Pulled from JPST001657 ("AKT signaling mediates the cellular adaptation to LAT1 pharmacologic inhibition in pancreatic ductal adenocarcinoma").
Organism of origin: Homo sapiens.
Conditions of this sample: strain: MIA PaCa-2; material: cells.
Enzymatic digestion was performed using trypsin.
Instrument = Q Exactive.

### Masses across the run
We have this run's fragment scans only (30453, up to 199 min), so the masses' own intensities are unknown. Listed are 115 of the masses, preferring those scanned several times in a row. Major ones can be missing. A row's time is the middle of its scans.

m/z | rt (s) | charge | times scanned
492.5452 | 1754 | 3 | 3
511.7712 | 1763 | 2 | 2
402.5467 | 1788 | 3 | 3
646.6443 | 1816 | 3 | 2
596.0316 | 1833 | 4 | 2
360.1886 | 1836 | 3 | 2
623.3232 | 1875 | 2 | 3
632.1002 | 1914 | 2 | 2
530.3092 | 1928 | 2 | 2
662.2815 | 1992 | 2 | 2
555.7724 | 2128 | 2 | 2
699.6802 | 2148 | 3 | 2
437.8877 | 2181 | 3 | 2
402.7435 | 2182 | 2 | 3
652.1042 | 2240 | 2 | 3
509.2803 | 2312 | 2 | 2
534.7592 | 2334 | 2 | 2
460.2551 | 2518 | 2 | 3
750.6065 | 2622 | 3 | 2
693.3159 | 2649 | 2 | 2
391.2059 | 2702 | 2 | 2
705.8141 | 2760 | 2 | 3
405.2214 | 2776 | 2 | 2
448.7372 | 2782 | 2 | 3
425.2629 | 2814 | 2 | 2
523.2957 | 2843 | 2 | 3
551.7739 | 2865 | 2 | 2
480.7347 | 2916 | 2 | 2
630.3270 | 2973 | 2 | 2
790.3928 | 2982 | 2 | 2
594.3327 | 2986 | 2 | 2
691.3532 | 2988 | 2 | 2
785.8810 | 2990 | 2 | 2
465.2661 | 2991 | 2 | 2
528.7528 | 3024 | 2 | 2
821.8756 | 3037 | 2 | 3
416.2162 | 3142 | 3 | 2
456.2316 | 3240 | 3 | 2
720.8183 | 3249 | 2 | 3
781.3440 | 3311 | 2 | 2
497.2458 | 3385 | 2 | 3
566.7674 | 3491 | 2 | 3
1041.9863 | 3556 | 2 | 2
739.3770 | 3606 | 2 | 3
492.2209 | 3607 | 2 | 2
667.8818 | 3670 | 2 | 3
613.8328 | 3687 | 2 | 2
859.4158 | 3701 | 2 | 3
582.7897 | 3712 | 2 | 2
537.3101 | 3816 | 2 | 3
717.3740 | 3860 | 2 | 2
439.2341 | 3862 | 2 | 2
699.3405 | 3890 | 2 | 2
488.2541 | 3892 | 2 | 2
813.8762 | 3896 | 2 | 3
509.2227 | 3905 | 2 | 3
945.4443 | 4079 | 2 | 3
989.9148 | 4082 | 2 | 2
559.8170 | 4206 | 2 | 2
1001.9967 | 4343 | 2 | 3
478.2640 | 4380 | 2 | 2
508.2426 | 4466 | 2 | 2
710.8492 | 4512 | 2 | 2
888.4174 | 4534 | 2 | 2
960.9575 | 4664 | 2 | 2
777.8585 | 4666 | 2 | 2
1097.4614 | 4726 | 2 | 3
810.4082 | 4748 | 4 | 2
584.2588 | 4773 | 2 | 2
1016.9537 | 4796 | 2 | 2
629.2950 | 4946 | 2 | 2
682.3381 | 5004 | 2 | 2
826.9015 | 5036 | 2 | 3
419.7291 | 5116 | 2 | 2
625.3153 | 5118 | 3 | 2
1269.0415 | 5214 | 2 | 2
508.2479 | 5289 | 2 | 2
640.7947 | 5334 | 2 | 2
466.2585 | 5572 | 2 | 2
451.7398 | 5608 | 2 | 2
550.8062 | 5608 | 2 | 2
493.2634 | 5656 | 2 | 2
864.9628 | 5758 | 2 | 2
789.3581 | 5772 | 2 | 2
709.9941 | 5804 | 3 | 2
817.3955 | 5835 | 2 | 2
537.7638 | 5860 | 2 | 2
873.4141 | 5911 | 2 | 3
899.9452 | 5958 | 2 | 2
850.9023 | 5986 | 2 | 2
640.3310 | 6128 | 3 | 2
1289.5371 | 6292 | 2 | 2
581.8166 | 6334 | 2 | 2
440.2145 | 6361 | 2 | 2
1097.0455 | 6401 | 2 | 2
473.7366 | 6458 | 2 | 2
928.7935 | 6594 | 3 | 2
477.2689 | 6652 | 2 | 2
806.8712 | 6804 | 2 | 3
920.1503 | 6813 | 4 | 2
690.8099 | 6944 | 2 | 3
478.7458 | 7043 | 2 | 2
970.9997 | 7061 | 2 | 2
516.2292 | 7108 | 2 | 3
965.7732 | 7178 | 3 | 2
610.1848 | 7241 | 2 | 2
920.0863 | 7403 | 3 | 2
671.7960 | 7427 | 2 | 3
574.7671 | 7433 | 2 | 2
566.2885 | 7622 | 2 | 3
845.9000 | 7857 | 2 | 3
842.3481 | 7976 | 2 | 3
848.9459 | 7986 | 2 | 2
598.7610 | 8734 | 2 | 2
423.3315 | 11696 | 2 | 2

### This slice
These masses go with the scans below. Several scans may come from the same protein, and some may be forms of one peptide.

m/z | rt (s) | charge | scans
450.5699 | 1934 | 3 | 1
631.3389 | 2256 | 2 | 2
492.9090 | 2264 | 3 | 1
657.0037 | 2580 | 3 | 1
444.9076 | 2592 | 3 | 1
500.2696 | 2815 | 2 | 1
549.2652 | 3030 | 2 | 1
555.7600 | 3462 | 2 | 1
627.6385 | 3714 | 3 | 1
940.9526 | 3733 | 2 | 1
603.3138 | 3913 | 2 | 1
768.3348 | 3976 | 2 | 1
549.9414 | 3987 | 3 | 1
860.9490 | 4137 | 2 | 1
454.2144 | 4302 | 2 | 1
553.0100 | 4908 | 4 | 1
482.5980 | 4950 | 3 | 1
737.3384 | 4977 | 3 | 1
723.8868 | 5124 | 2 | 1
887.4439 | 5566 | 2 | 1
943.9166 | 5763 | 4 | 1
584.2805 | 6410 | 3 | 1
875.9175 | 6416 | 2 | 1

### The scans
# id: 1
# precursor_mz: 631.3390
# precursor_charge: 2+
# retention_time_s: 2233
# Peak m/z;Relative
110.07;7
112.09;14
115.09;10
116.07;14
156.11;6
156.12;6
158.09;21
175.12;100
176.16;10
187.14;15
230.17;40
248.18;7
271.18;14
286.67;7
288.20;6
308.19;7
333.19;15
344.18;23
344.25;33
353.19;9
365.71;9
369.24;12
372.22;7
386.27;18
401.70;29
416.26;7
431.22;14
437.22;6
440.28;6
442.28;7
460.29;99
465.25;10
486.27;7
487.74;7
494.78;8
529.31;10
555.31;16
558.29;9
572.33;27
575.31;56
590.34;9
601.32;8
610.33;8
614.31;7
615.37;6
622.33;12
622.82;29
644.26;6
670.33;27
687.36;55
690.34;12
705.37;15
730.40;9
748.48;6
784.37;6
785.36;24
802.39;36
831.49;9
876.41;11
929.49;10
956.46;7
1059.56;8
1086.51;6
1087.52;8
Fragment annotation: 112.09: imm(R-NH3); 158.09: y1-NH3; 175.12: y1; 230.17: whole tag; 271.18: y2-NH3; 288.20: y2; 344.18: b4++; 372.22: y3-NH3; 386.27: b1; 401.70: b5++; 437.22: b6++; 440.28: b2-NH3; 442.28: y4-H2O; 460.29: y4; 487.74: b7++; 555.31: b3-NH3; 558.29: y5-NH3; 572.33: b3; 575.31: y5; 622.33: precursor-H2O++; 622.82: precursor-NH3++; 670.33: b4-NH3; 687.36: b4; 690.34: y6; 784.37: b5-H2O; 785.36: b5-NH3; 802.39: b5; 876.41: y8; 956.46: b7-H2O
Peptide matches:
  [+229.1629]-RADDN[+0.9840]ATIR	secure
Source protein: Eukaryotic translation initiation factor 3 subunit G (EIF3G, O75821)

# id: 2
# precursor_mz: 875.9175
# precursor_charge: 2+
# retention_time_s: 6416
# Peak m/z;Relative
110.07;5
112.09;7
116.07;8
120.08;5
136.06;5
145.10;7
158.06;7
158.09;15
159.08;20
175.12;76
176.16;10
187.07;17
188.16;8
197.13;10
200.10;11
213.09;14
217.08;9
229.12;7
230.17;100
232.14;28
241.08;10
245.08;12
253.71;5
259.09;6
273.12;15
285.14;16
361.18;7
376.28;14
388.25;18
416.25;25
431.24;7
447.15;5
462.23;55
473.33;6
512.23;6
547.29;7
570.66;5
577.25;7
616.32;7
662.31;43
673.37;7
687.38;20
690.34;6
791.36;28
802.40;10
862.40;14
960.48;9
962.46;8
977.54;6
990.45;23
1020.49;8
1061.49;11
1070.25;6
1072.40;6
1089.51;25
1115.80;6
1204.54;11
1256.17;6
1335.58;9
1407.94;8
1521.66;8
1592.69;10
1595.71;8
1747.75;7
Fragment annotation: 112.09: imm(R-NH3); 158.09: y1-NH3; 159.08: AD-CO internal; 175.12: y1; 187.07: AD internal; 200.10: AQ internal; 217.08: DT internal; 229.12: LD internal; 230.17: whole tag; 245.08: DE internal; 273.12: y2-NH3; 361.18: y3; 388.25: a1; 416.25: b1; 447.15: MDEA internal; 462.23: y4; 547.29: b2; 577.25: y5; 662.31: b3; 690.34: y6; 791.36: b4; 862.40: b5; 960.48: y9; 962.46: a6; 990.45: b6; 1061.49: b7; 1089.51: y10; 1204.54: y11; 1335.58: y12
Peptide matches:
  [+229.1629]-WMDEAQALDTADR	secure
Source protein: N-alpha-acetyltransferase 15, NatA auxiliary subunit (NAA15, Q9BXJ9)

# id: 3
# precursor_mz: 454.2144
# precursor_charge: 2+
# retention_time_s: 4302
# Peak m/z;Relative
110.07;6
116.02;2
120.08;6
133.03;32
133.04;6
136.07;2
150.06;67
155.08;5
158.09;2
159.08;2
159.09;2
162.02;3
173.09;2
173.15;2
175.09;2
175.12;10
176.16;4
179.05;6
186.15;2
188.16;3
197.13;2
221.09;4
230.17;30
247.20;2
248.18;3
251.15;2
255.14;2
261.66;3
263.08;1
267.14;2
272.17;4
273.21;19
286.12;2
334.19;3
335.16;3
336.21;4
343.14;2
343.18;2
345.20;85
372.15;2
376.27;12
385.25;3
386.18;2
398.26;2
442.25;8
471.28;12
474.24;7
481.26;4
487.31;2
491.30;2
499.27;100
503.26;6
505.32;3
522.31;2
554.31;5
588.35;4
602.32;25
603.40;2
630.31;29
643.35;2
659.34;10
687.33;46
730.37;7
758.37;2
Fragment annotation: 150.06: y1; 155.08: PG internal; 221.09: y2; 230.17: whole tag; 286.12: PGM internal; 343.14: PGMG internal; 345.20: b1; 442.25: b2; 471.28: a3; 481.26: b3-H2O; 499.27: b3; 602.32: a4; 630.31: b4; 659.34: a5; 687.33: b5; 730.37: a6; 758.37: b6
Peptide matches:
  [+229.1629]-DPGMGAM	secure
Source protein: 60 kDa heat shock protein, mitochondrial (HSPD1, P10809)

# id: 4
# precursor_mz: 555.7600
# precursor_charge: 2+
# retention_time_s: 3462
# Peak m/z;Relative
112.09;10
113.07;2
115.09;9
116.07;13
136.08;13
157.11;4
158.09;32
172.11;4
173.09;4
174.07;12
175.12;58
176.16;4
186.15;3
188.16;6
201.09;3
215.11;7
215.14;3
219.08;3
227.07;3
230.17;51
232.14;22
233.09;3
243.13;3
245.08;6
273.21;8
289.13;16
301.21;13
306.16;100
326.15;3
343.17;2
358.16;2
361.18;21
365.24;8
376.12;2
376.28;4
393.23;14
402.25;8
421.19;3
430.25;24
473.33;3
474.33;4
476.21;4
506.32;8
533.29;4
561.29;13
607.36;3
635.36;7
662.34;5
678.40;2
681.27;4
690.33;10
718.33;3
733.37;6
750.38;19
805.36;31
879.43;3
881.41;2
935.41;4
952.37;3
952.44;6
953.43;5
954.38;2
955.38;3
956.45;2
Fragment annotation: 112.09: imm(R-NH3); 157.11: y1-H2O; 158.09: y1-NH3; 175.12: y1; 227.07: ED-H2O internal; 230.17: whole tag; 245.08: ED internal; 273.21: a1; 289.13: y2-NH3; 301.21: b1; 306.16: y2; 376.12: MED internal; 402.25: a2; 421.19: y3; 430.25: b2; 533.29: a3; 561.29: b3; 662.34: a4; 681.27: y5; 690.33: b4; 805.36: b5
Peptide matches:
  [+229.1629]-AEMEDMR	secure
Source protein: Microtubule cross-linking factor 1 (MTCL1, Q9Y4B5)
Probable second peptide in the scan: [+229.1629]-YLEDEGR (2+, m/z 555.79): 232.14: y2; 361.18: y3; 476.21: y4; 506.32: b2; 635.36: b3; 718.33: y6; 750.38: b4; 879.43: b5

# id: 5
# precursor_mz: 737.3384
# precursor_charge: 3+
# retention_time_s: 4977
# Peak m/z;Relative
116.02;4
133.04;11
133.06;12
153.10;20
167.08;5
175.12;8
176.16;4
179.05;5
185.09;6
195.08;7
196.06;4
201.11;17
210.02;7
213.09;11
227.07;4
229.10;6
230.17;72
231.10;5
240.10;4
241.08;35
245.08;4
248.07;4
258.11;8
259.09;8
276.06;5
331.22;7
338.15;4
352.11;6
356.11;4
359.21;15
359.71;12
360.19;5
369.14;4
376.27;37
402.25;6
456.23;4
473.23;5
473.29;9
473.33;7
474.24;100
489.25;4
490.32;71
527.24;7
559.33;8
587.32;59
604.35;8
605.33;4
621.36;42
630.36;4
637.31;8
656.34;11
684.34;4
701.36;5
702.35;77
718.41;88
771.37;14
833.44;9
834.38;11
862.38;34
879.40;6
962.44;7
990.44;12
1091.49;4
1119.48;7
Fragment annotation: 133.04: imm(C(cam)); 185.09: DP-CO internal; 201.11: PM-CO internal; 213.09: DP internal; 227.07: ED-H2O internal; 229.10: PM internal; 230.17: whole tag; 231.10: EE-CO internal; 240.10: QE-H2O internal; 241.08: EE-H2O internal; 245.08: ED internal; 248.07: N[+0.9840]C[+57.0215]-CO internal; 258.11: QE internal; 259.09: EE internal; 276.06: N[+0.9840]C[+57.0215] internal; 331.22: a1; 359.21: b1; 359.71: y4++; 376.27: y1; 456.23: b2-H2O; 473.23: y6-NH3++; 473.29: y2-NH3; 474.24: b2; 490.32: y2; 559.33: a3; 587.32: b3; 621.36: y3; 684.34: b4-H2O; 702.35: b4; 718.41: y4; 833.44: y5; 834.38: a5; 862.38: b5; 962.44: a6; 990.44: b6; 1091.49: a7; 1119.48: b7
Peptide matches:
  [+229.1629]-EDLN[+0.9840]C[+57.0215]QEEEDPMNK[+229.1629]	secure
Source protein: Eukaryotic translation initiation factor 3 subunit G (EIF3G, O75821)

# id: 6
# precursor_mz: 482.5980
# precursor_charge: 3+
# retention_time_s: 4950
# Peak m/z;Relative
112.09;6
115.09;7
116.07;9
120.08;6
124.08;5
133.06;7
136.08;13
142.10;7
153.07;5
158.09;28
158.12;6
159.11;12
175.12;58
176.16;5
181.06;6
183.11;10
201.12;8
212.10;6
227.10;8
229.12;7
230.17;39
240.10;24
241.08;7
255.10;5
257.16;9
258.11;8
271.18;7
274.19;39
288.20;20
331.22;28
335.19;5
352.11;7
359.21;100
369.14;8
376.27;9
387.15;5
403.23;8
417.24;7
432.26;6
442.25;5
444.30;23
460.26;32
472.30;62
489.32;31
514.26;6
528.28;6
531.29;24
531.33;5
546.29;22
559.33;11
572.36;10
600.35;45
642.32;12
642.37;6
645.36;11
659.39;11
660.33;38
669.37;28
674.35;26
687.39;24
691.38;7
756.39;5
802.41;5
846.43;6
Fragment annotation: 112.09: imm(R-NH3); 158.09: y1-NH3; 175.12: y1; 201.12: VE-CO internal; 229.12: VE internal; 230.17: whole tag; 240.10: EQ-H2O internal; 257.16: y2-NH3; 258.11: EQ internal; 274.19: y2; 331.22: a1; 359.21: b1; 369.14: EQE-H2O internal; 387.15: EQE internal; 403.23: y3; 444.30: a2; 472.30: b2; 514.26: y4-NH3; 531.29: y4; 572.36: a3; 600.35: b3; 642.32: y5-H2O; 659.39: a4; 660.33: y5; 669.37: b4-H2O; 687.39: b4; 846.43: y7
Peptide matches:
  [+229.1629]-ELQSVEQEVR	secure
Source protein: FAST kinase domain-containing protein 4 (TBRG4, Q969Z0)

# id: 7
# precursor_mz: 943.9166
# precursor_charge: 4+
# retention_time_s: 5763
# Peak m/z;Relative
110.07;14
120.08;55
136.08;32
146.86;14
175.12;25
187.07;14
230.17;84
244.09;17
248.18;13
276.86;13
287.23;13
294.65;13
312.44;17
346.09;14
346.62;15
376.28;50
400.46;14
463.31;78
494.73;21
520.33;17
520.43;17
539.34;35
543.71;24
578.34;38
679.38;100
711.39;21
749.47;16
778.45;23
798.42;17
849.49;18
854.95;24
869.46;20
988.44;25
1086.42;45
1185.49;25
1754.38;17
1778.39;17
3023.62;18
Fragment annotation: 120.08: imm(F); 187.07: GE internal; 230.17: whole tag; 244.09: NE internal; 376.28: y1; 463.31: y2; 578.34: y3; 679.38: y4; 778.45: y5; 849.49: y6; 988.44: b7-H3PO4; 1086.42: b7; 1185.49: b8
Peptide matches:
  [+229.1629]-T[+79.9663]TSEDNEVFGEADANQNN[+0.9840]GTSSQDTAVTDSK[+229.1629] picked at isotope +1	uncertain
  [+229.1629]-T[+79.9663]TSEDNEVFGEADAN[+0.9840]QNNGTSSQDTAVTDSK[+229.1629] picked at isotope +1	outside chance
  [+229.1629]-T[+79.9663]TSEDNEVFGEADANQN[+0.9840]NGTSSQDTAVTDSK[+229.1629] picked at isotope +1	outside chance
  [+229.1629]-TTS[+79.9663]EDNEVFGEADANQNNGTSSQDTAVTDSK[+229.1629] picked at isotope +2	outside chance
Source protein: Myelin basic protein (MBP, P02686), if the peptide is right

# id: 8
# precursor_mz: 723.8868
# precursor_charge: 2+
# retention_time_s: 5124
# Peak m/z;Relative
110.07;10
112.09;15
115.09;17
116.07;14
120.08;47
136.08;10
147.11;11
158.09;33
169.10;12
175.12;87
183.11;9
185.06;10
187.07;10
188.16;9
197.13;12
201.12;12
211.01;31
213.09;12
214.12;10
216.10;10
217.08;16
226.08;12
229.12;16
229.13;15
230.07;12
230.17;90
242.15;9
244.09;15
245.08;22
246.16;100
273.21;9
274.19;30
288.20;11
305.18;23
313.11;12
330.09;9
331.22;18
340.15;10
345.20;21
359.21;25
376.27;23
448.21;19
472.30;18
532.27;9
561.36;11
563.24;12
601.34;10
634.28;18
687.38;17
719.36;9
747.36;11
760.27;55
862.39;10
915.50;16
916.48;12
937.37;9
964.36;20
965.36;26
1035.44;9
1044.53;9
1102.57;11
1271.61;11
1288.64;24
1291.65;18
Compared with scan 6, this peptide measures about 0.99 Da heavier. The peaks in common include that scan's b1, b2, b4, y1 and y2. Moved by the same mass: scan 6's y4 to 532.27.
Fragment annotation: 112.09: imm(R-NH3); 158.09: y1-NH3; 175.12: y1; 230.17: whole tag; 274.19: y2; 331.22: a1; 359.21: b1; 472.30: b2; 532.27: y4; 687.38: b4; 915.50: b6; 1044.53: b7
Peptide matches:
  [+229.1629]-ELQSVEQ[+0.9840]EVR	probable
  [+229.1629]-DFRNPGQEVR	outside chance
  [+229.1629]-ELQ[+0.9840]SVEQEVR	outside chance
Source protein: FAST kinase domain-containing protein 4 (TBRG4, Q969Z0)

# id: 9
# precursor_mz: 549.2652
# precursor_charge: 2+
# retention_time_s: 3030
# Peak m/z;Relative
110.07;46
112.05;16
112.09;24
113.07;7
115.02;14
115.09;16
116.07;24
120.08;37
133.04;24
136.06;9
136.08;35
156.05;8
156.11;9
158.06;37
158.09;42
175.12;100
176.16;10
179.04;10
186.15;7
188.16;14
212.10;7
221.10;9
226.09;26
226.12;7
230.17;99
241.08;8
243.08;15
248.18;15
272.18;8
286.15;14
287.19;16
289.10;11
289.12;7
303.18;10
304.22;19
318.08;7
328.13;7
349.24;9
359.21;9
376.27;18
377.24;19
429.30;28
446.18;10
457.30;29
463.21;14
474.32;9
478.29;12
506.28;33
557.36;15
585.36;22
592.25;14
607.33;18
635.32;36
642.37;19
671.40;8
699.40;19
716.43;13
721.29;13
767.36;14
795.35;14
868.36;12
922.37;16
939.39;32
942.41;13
Fragment annotation: 112.09: imm(R-NH3); 120.08: imm(F); 133.04: imm(C(cam)); 158.09: y1-NH3; 175.12: y1; 230.17: whole tag; 289.10: AC[+57.0215]G internal; 349.24: a1; 377.24: b1; 446.18: y4-NH3; 463.21: y4; 478.29: a2; 506.28: b2; 592.25: y5; 607.33: a3; 635.32: b3; 721.29: y6
Peptide matches:
  [+229.1629]-FEEAC[+57.0215]GR	outside chance
  [+229.1629]-FEEC[+57.0215]AGR	outside chance
Two adjacent residues could be the other way round.
Source protein: RalA-binding protein 1 (RALBP1, Q15311), if the peptide is right

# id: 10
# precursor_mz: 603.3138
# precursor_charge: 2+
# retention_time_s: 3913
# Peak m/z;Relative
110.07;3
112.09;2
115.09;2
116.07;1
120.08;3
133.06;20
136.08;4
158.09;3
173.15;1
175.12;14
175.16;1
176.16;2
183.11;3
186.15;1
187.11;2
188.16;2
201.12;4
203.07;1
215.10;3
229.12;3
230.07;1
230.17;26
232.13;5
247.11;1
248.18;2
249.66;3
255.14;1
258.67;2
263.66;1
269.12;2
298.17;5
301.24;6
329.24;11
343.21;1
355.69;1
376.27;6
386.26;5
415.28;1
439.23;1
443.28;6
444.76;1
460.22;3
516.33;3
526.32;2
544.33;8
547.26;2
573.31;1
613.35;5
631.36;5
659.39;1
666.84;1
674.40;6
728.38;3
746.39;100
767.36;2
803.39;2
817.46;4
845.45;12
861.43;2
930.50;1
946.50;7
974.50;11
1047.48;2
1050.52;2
Fragment annotation: 133.06: y1; 201.12: VE-CO internal; 203.07: SD internal; 215.10: y2-NH3; 229.12: VE internal; 230.17: whole tag; 232.13: y2; 301.24: a1; 329.24: b1; 386.26: b2; 415.28: a3; 443.28: b3; 516.33: a4; 526.32: b4-H2O; 544.33: b4; 613.35: b5-H2O; 631.36: b5; 728.38: b6-H2O; 746.39: b6; 817.46: a7; 845.45: b7; 946.50: a8; 974.50: b8
Peptide matches:
  [+229.1629]-VGGTSDVEVN	secure
Source protein: 60 kDa heat shock protein, mitochondrial (HSPD1, P10809)

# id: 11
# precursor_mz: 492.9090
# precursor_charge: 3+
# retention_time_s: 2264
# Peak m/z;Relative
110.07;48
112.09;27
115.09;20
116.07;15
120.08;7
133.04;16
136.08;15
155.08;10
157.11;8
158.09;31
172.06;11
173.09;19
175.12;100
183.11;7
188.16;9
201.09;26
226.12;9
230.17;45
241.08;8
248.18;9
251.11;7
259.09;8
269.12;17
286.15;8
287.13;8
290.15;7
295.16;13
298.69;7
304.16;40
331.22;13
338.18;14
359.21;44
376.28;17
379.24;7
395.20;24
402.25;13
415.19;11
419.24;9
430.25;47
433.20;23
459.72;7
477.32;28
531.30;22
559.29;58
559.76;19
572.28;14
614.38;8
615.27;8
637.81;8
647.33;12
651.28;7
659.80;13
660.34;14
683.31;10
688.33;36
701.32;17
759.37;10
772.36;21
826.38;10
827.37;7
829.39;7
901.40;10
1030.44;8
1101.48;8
Fragment annotation: 112.09: imm(R-NH3); 157.11: y1-H2O; 158.09: y1-NH3; 173.09: AE-CO internal; 175.12: y1; 201.09: AE internal; 230.17: whole tag; 241.08: EE-H2O internal; 259.09: EE internal; 286.15: y2-H2O; 287.13: y2-NH3; 295.16: y4++; 304.16: y2; 331.22: a1; 359.21: b1; 395.20: y6++; 402.25: a2; 415.19: y3-H2O; 430.25: b2; 433.20: y3; 459.72: y7++; 531.30: a3; 559.29: b3; 559.76: y9++; 572.28: y4-NH3; 688.33: b4; 701.32: y5-NH3; 759.37: b5; 772.36: y6-NH3; 901.40: y7-NH3; 1030.44: y8-NH3; 1101.48: y9-NH3
Peptide matches:
  [+229.1629]-EAEEAEREER	secure
Source protein: DDRGK domain-containing protein 1 (DDRGK1, Q96HY6)

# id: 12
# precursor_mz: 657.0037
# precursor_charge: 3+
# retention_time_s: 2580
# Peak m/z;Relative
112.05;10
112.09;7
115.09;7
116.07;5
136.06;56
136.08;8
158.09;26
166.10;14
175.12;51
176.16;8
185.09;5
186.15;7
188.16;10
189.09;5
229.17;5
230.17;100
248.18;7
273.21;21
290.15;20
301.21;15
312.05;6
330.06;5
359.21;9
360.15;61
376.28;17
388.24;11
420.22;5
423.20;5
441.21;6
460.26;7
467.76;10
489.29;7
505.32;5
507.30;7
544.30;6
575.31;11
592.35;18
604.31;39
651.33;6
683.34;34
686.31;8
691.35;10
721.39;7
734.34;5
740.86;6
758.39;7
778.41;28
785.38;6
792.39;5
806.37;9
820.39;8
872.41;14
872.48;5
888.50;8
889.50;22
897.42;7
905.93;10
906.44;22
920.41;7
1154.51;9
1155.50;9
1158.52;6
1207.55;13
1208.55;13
Fragment annotation: 112.09: imm(R-NH3); 230.17: whole tag; 273.21: a1; 301.21: b1; 376.28: y1; 388.24: b2; 467.76: y6++; 489.29: b3; 505.32: y2; 575.31: y8++; 592.35: y3; 604.31: b4; 651.33: precursor-NH3+++; 683.34: y10++; 691.35: b5; 721.39: y4; 740.86: y11++; 778.41: y5; 792.39: a6; 820.39: b6
Peptide matches:
  [+229.1629]-ASTN[+0.9840]SETNRGESEK[+229.1629]	secure
Source protein: Myelin basic protein (MBP, P02686)

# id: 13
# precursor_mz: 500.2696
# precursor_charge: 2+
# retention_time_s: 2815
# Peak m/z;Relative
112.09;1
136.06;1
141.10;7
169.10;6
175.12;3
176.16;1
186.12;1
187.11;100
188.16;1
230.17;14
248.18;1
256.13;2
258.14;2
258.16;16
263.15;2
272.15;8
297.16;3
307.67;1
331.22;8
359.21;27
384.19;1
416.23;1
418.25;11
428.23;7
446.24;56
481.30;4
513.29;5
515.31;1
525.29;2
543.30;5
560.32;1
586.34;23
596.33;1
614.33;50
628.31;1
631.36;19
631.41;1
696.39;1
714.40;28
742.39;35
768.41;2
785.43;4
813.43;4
Fragment annotation: 169.10: y2-H2O; 187.11: y2; 230.17: whole tag; 256.13: SPA internal; 258.14: y3; 297.16: PAQ internal; 331.22: a1; 359.21: b1; 384.19: SPAQ internal; 418.25: a2; 428.23: b2-H2O; 446.24: b2; 515.31: a3; 525.29: b3-H2O; 543.30: b3; 586.34: a4; 596.33: b4-H2O; 614.33: b4; 714.40: a5; 742.39: b5; 785.43: a6; 813.43: b6
Peptide matches:
  [+229.1629]-ESPAQAPA	secure
Source protein: DDRGK domain-containing protein 1 (DDRGK1, Q96HY6)

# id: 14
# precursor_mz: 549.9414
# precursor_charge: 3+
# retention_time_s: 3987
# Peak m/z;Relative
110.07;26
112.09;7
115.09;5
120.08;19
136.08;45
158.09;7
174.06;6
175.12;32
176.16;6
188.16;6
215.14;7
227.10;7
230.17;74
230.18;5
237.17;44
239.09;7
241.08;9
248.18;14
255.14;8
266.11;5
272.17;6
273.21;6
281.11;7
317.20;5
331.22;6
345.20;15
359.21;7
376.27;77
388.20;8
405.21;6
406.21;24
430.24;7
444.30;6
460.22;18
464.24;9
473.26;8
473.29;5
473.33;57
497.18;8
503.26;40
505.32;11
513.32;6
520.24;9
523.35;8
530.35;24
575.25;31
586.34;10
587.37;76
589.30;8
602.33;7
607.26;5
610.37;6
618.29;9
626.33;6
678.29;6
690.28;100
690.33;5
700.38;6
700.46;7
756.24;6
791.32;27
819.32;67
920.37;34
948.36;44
Fragment annotation: 230.17: whole tag; 237.17: y2++; 317.20: a1; 345.20: b1; 376.27: y1; 460.22: b2; 473.33: y2; 513.32: y3-NH3; 530.35: y3; 575.25: b3; 587.37: y4; 690.28: b4; 700.46: y5; 791.32: a5; 819.32: b5; 920.37: a6; 948.36: b6
Peptide matches:
  [+229.1629]-DDDDEEIGGPK[+229.1629]	secure
Source protein: N-alpha-acetyltransferase 15, NatA auxiliary subunit (NAA15, Q9BXJ9)

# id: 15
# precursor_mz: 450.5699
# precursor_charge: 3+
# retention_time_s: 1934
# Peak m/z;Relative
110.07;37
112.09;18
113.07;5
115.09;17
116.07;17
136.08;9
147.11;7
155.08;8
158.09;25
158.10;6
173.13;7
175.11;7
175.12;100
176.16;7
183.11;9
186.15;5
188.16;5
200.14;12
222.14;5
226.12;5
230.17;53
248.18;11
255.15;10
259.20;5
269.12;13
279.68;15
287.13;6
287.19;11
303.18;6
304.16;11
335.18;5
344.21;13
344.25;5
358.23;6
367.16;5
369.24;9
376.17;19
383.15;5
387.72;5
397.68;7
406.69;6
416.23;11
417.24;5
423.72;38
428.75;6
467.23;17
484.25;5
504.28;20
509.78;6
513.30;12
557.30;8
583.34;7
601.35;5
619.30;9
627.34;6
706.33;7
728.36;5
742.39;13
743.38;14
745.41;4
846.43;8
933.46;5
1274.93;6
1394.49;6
Fragment annotation: 112.09: imm(R-NH3); 158.09: y1-NH3; 175.12: y1; 230.17: whole tag; 287.13: y2-NH3; 304.16: y2; 417.24: y3; 423.72: b6++; 467.23: b7++; 504.28: y4; 513.30: b3-NH3; 619.30: y5; 627.34: b4-NH3; 706.33: y6; 846.43: b6; 933.46: b7
Peptide matches:
  [+229.1629]-RSGNSDSIER	probable
Source protein: Aprataxin (APTX, Q7Z2E3)

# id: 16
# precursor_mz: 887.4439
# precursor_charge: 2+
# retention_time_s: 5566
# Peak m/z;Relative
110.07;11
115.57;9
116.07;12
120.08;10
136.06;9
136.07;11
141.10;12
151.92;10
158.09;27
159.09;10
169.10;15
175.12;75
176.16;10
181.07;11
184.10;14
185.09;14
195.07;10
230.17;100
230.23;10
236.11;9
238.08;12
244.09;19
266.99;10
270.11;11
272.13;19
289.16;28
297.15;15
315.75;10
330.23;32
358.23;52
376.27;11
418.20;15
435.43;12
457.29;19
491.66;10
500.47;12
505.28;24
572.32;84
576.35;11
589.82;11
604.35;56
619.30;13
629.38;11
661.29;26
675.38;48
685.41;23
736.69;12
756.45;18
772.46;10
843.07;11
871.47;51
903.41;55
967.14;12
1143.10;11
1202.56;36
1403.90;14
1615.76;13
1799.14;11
Fragment annotation: 158.09: y1-NH3; 175.12: y1; 230.17: whole tag; 244.09: EN internal; 272.13: y2-NH3; 289.16: y2; 330.23: a1; 358.23: b1; 418.20: y3; 457.29: b2; 572.32: b3; 661.29: y5; 685.41: b4; 756.45: b5; 871.47: b6; 903.41: y7; 1202.56: y10
Peptide matches:
  [+229.1629]-QVDIADIENEENR	secure
Source protein: NBAS subunit of NRZ tethering complex (NBAS, A2RRP1)

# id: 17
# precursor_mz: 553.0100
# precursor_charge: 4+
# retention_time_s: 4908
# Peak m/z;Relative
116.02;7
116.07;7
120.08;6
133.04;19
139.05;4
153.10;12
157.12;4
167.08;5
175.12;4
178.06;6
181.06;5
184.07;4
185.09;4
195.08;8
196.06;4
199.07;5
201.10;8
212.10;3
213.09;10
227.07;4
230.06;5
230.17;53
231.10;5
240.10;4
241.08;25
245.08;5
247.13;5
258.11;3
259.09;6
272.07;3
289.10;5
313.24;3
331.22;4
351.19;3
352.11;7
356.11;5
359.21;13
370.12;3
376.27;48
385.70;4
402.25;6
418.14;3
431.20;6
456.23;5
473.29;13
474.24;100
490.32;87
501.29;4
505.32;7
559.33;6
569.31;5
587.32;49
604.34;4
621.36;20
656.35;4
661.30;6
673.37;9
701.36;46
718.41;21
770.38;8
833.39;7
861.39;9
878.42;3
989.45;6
Compared with scan 5, the neutral mass is about 0.98 Da lighter. Recurring here: that scan's b1, b2, b3, y1, y2, y3 and y4. Moved by the same mass: scan 5's b4 to 701.36, b5 to 861.39, b6 to 989.45.
Fragment annotation: 133.04: imm(C(cam)); 185.09: DP-CO internal; 213.09: DP internal; 227.07: ED-H2O internal; 230.17: whole tag; 231.10: EE-CO internal; 240.10: QE-H2O internal; 241.08: EE-H2O internal; 245.08: ED internal; 258.11: QE internal; 259.09: EE internal; 289.10: C[+57.0215]Q internal; 331.22: a1; 359.21: b1; 376.27: y1; 418.14: C[+57.0215]QE internal; 456.23: b2-H2O; 473.29: y2-NH3; 474.24: b2; 490.32: y2; 559.33: a3; 569.31: b3-H2O; 587.32: b3; 621.36: y3; 673.37: a4; 701.36: b4; 718.41: y4; 861.39: b5; 989.45: b6
Peptide matches:
  [+229.1629]-EDLNC[+57.0215]QEEEDPMNK[+229.1629]	secure
Source protein: Eukaryotic translation initiation factor 3 subunit G (EIF3G, O75821)

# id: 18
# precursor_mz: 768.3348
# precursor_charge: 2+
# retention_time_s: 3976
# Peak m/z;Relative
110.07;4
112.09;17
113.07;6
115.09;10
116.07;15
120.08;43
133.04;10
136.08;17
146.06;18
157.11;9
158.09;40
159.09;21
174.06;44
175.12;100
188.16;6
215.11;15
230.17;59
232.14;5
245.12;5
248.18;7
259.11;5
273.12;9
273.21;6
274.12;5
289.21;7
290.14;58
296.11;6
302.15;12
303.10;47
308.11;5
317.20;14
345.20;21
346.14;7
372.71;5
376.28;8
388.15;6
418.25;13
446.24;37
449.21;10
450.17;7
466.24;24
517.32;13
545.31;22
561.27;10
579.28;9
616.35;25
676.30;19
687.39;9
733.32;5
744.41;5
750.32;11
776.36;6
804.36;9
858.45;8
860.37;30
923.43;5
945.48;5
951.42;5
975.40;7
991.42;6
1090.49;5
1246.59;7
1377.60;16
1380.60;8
Fragment annotation: 112.09: imm(R-NH3); 120.08: imm(F); 133.04: imm(C(cam)); 136.08: imm(Y); 157.11: y1-H2O; 158.09: y1-NH3; 175.12: y1; 230.17: whole tag; 245.12: y2-NH3; 317.20: a1; 345.20: b1; 561.27: b3; 676.30: b4; 733.32: b5; 776.36: a6; 804.36: b6; 860.37: y7; 923.43: a7; 951.42: b7; 975.40: y8
Peptide matches:
  [+229.1629]-DSEN[+0.9840]GAFC[+57.0215]YSR	secure
Source protein: Suppressor of cytokine signaling 6 (SOCS6, O14544)

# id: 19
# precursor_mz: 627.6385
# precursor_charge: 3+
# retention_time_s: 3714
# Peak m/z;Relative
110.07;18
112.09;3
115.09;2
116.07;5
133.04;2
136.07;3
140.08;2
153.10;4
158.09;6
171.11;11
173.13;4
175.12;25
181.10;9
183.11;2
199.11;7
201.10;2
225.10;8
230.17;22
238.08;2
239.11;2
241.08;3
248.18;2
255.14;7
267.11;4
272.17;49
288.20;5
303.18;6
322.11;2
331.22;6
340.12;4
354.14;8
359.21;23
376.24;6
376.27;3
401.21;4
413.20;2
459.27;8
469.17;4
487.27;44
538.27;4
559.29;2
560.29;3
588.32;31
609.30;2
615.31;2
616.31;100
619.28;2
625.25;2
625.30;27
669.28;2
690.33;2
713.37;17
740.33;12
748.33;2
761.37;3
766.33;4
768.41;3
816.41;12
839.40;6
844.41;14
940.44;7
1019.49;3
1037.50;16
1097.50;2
Fragment annotation: 110.07: imm(H); 112.09: imm(R-NH3); 158.09: y1-NH3; 171.11: PT-CO internal; 175.12: y1; 181.10: PT-H2O internal; 199.11: PT internal; 225.10: SH internal; 230.17: whole tag; 239.11: HE-CO internal; 255.14: y2-NH3; 267.11: HE internal; 272.17: y2; 322.11: DSH-H2O internal; 331.22: a1; 340.12: DSH internal; 354.14: SHE internal; 359.21: b1; 401.21: y3; 413.20: PTVD internal; 459.27: a2; 469.17: DSHE internal; 487.27: b2; 538.27: y4; 588.32: a3; 616.31: b3; 625.30: y5; 713.37: b4; 740.33: y6; 816.41: a5; 839.40: y7; 844.41: b5; 940.44: y8; 1019.49: y9-H2O; 1037.50: y9
Peptide matches:
  [+229.1629]-EQEPMPTVDSHEPR	secure
Source protein: Jupiter microtubule associated homolog 2 (JPT2, Q9H910)

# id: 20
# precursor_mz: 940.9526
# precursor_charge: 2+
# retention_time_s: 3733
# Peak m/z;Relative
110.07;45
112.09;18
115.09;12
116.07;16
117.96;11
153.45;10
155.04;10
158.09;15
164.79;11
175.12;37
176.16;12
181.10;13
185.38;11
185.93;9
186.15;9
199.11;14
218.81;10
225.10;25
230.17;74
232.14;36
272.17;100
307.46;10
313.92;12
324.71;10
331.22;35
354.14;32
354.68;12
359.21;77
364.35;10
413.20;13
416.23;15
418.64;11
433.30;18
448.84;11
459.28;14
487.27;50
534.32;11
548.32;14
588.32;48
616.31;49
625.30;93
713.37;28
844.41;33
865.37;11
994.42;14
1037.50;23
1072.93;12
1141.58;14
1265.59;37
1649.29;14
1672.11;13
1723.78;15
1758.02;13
The same neutral mass as scan 19, in a different charge state and at about the same time. The peaks in common include scan 19's b2, b3, b4, b5, y1, y2, y5 and y9.
Fragment annotation: 110.07: imm(H); 112.09: imm(R-NH3); 158.09: y1-NH3; 175.12: y1; 181.10: PT-H2O internal; 199.11: PT internal; 225.10: SH internal; 230.17: whole tag; 272.17: y2; 331.22: a1; 354.14: SHE internal; 359.21: b1; 413.20: PTVD internal; 459.28: a2; 487.27: b2; 588.32: a3; 616.31: b3; 625.30: y5; 713.37: b4; 844.41: b5; 1037.50: y9; 1141.58: b8; 1265.59: y11
Peptide matches:
  [+229.1629]-EQEPMPTVDSHEPR	secure
Source protein: Jupiter microtubule associated homolog 2 (JPT2, Q9H910)

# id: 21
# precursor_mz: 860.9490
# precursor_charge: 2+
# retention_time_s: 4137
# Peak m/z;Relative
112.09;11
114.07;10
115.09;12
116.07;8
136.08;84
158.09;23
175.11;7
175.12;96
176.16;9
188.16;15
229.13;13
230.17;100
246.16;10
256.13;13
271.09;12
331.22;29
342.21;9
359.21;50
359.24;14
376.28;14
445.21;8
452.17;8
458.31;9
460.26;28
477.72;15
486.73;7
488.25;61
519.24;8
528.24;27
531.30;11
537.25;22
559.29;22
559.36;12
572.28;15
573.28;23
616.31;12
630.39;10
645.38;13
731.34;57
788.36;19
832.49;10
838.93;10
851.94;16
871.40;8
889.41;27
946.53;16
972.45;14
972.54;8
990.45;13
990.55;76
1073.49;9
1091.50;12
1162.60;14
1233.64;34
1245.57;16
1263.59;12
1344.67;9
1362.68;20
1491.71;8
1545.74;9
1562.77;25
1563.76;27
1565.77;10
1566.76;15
Fragment annotation: 112.09: imm(R-NH3); 158.09: y1-NH3; 175.12: y1; 229.13: y2-NH3; 230.17: whole tag; 246.16: y2; 331.22: a1; 342.21: y3-NH3; 359.21: b1; 359.24: y3; 458.31: y4; 460.26: a2; 488.25: b2; 531.30: a3; 559.29: b3; 559.36: y5; 616.31: b4; 630.39: y6; 731.34: b5; 788.36: b6; 832.49: y8; 851.94: precursor-H2O++; 871.40: b7-H2O; 889.41: b7; 972.45: b8-H2O; 972.54: y10-H2O; 990.45: b8; 990.55: y10; 1073.49: b9-H2O; 1091.50: b9; 1162.60: y12; 1233.64: y13; 1245.57: b11-H2O; 1263.59: b11
Peptide matches:
  [+229.1629]-EEAGDGTTTATVLAR	secure
Source protein: 60 kDa heat shock protein, mitochondrial (HSPD1, P10809)

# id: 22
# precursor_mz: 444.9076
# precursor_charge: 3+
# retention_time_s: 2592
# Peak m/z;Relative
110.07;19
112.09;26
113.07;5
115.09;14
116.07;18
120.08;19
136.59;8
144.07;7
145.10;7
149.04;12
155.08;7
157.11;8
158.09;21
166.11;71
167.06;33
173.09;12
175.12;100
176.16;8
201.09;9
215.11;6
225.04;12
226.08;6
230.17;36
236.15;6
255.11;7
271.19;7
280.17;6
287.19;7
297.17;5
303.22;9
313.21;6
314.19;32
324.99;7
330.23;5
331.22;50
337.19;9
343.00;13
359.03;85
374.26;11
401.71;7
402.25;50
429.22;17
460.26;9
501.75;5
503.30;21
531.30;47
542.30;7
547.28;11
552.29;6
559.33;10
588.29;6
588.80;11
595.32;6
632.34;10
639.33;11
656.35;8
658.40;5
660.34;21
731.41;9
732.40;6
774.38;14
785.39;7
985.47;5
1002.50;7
Fragment annotation: 112.09: imm(R-NH3); 157.11: y1-H2O; 158.09: y1-NH3; 166.11: y2++; 173.09: AE-CO internal; 175.12: y1; 201.09: AE internal; 215.11: y3-NH3++; 230.17: whole tag; 280.17: y4++; 303.22: a1; 313.21: y2-H2O; 314.19: y2-NH3; 331.22: b1; 337.19: y5++; 374.26: a2; 401.71: y6++; 402.25: b2; 429.22: y3-NH3; 501.75: y8++; 503.30: a3; 531.30: b3; 542.30: y4-NH3; 559.33: y4; 632.34: a4; 656.35: y5-NH3; 660.34: b4; 774.38: b5; 785.39: y6-NH3; 985.47: b7-NH3; 1002.50: b7
Peptide matches:
  [+229.1629]-TAEENLDRR	secure
Source protein: Glycerol-3-phosphate dehydrogenase, mitochondrial (GPD2, P43304)

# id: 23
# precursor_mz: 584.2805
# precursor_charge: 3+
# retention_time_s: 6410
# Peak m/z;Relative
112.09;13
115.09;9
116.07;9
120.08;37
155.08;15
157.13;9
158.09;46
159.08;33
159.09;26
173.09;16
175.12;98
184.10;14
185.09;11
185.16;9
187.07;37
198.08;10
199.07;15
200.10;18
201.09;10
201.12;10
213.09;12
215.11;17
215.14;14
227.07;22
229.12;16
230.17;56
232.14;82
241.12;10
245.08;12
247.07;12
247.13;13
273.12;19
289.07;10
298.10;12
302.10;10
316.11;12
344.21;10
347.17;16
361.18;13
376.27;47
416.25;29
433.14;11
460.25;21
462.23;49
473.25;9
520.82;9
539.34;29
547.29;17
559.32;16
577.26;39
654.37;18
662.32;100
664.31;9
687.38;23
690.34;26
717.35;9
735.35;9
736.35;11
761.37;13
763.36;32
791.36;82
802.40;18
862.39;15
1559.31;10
The same neutral mass as scan 2, at another charge and at about the same time. The peaks in common include scan 2's b3, b4, b5, y1, y3, y4, y5 and y6.
Fragment annotation: 112.09: imm(R-NH3); 158.09: y1-NH3; 159.09: imm(W); 175.12: y1; 230.17: whole tag; 273.12: y2-NH3; 298.10: DEA-H2O internal; 316.11: DEA internal; 361.18: y3; 416.25: b1; 462.23: y4; 547.29: b2; 577.26: y5; 662.32: b3; 690.34: y6; 761.37: y7; 763.36: a4; 791.36: b4; 862.39: b5
Peptide matches:
  [+229.1629]-WMDEAQALDTADR	secure
Source protein: N-alpha-acetyltransferase 15, NatA auxiliary subunit (NAA15, Q9BXJ9)

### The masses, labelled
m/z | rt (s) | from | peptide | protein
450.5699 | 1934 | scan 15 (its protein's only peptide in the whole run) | [+229.1629]-RSGNSDSIER | APTX (rests on one peptide)
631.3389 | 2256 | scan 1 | [+229.1629]-RADDN[+0.9840]ATIR | EIF3G
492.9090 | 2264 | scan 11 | [+229.1629]-EAEEAEREER | DDRGK1
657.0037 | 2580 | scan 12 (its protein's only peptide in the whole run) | [+229.1629]-ASTN[+0.9840]SETNRGESEK[+229.1629] | MBP (rests on one peptide)
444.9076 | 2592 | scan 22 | [+229.1629]-TAEENLDRR | GPD2
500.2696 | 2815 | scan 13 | [+229.1629]-ESPAQAPA | DDRGK1
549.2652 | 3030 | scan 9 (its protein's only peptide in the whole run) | [+229.1629]-FEEAC[+57.0215]GR (only a guess) | RALBP1, if the peptide is right (rests on one peptide)
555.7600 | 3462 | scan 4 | [+229.1629]-AEMEDMR | MTCL1
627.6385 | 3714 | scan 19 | [+229.1629]-EQEPMPTVDSHEPR | JPT2
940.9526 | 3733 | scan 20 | [+229.1629]-EQEPMPTVDSHEPR | JPT2
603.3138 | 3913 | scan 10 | [+229.1629]-VGGTSDVEVN | HSPD1
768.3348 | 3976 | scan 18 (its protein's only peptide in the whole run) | [+229.1629]-DSEN[+0.9840]GAFC[+57.0215]YSR | SOCS6 (rests on one peptide)
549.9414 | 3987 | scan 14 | [+229.1629]-DDDDEEIGGPK[+229.1629] | NAA15
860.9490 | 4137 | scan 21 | [+229.1629]-EEAGDGTTTATVLAR | HSPD1
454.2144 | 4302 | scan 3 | [+229.1629]-DPGMGAM | HSPD1
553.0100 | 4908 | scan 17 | [+229.1629]-EDLNC[+57.0215]QEEEDPMNK[+229.1629] | EIF3G
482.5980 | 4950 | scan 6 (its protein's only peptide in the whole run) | [+229.1629]-ELQSVEQEVR | TBRG4 (rests on one peptide)
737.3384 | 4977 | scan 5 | [+229.1629]-EDLN[+0.9840]C[+57.0215]QEEEDPMNK[+229.1629] | EIF3G
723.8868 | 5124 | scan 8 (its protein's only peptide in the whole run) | [+229.1629]-ELQSVEQ[+0.9840]EVR (modification uncertain) | TBRG4 (rests on one peptide)
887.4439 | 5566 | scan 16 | [+229.1629]-QVDIADIENEENR | NBAS
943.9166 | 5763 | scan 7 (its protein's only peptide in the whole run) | [+229.1629]-T[+79.9663]TSEDNEVFGEADANQNN[+0.9840]GTSSQDTAVTDSK[+229.1629] picked at isotope +1 (only a guess) | MBP, if the peptide is right (rests on one peptide)
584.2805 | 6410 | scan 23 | [+229.1629]-WMDEAQALDTADR | NAA15
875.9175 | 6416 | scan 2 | [+229.1629]-WMDEAQALDTADR | NAA15

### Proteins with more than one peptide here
- Scans 1, 5 and 17: 2 peptides of Eukaryotic translation initiation factor 3 subunit G (EIF3G, O75821). These scans cover residues 135-148 and 234-242 of its 320 residues.
- Scans 2, 14 and 23: 2 peptides of N-alpha-acetyltransferase 15, NatA auxiliary subunit (NAA15, Q9BXJ9). These scans cover residues 430-442 and 629-639 of its 866 residues.
- Scans 3, 10 and 21: 3 peptides of 60 kDa heat shock protein, mitochondrial (HSPD1, P10809). These scans cover residues 107-121, 406-415 and 555-561 of its 573 residues.
- Scans 11 and 13: 2 peptides of DDRGK domain-containing protein 1 (DDRGK1, Q96HY6). These scans cover residues 136-145 and 307-314 of its 314 residues.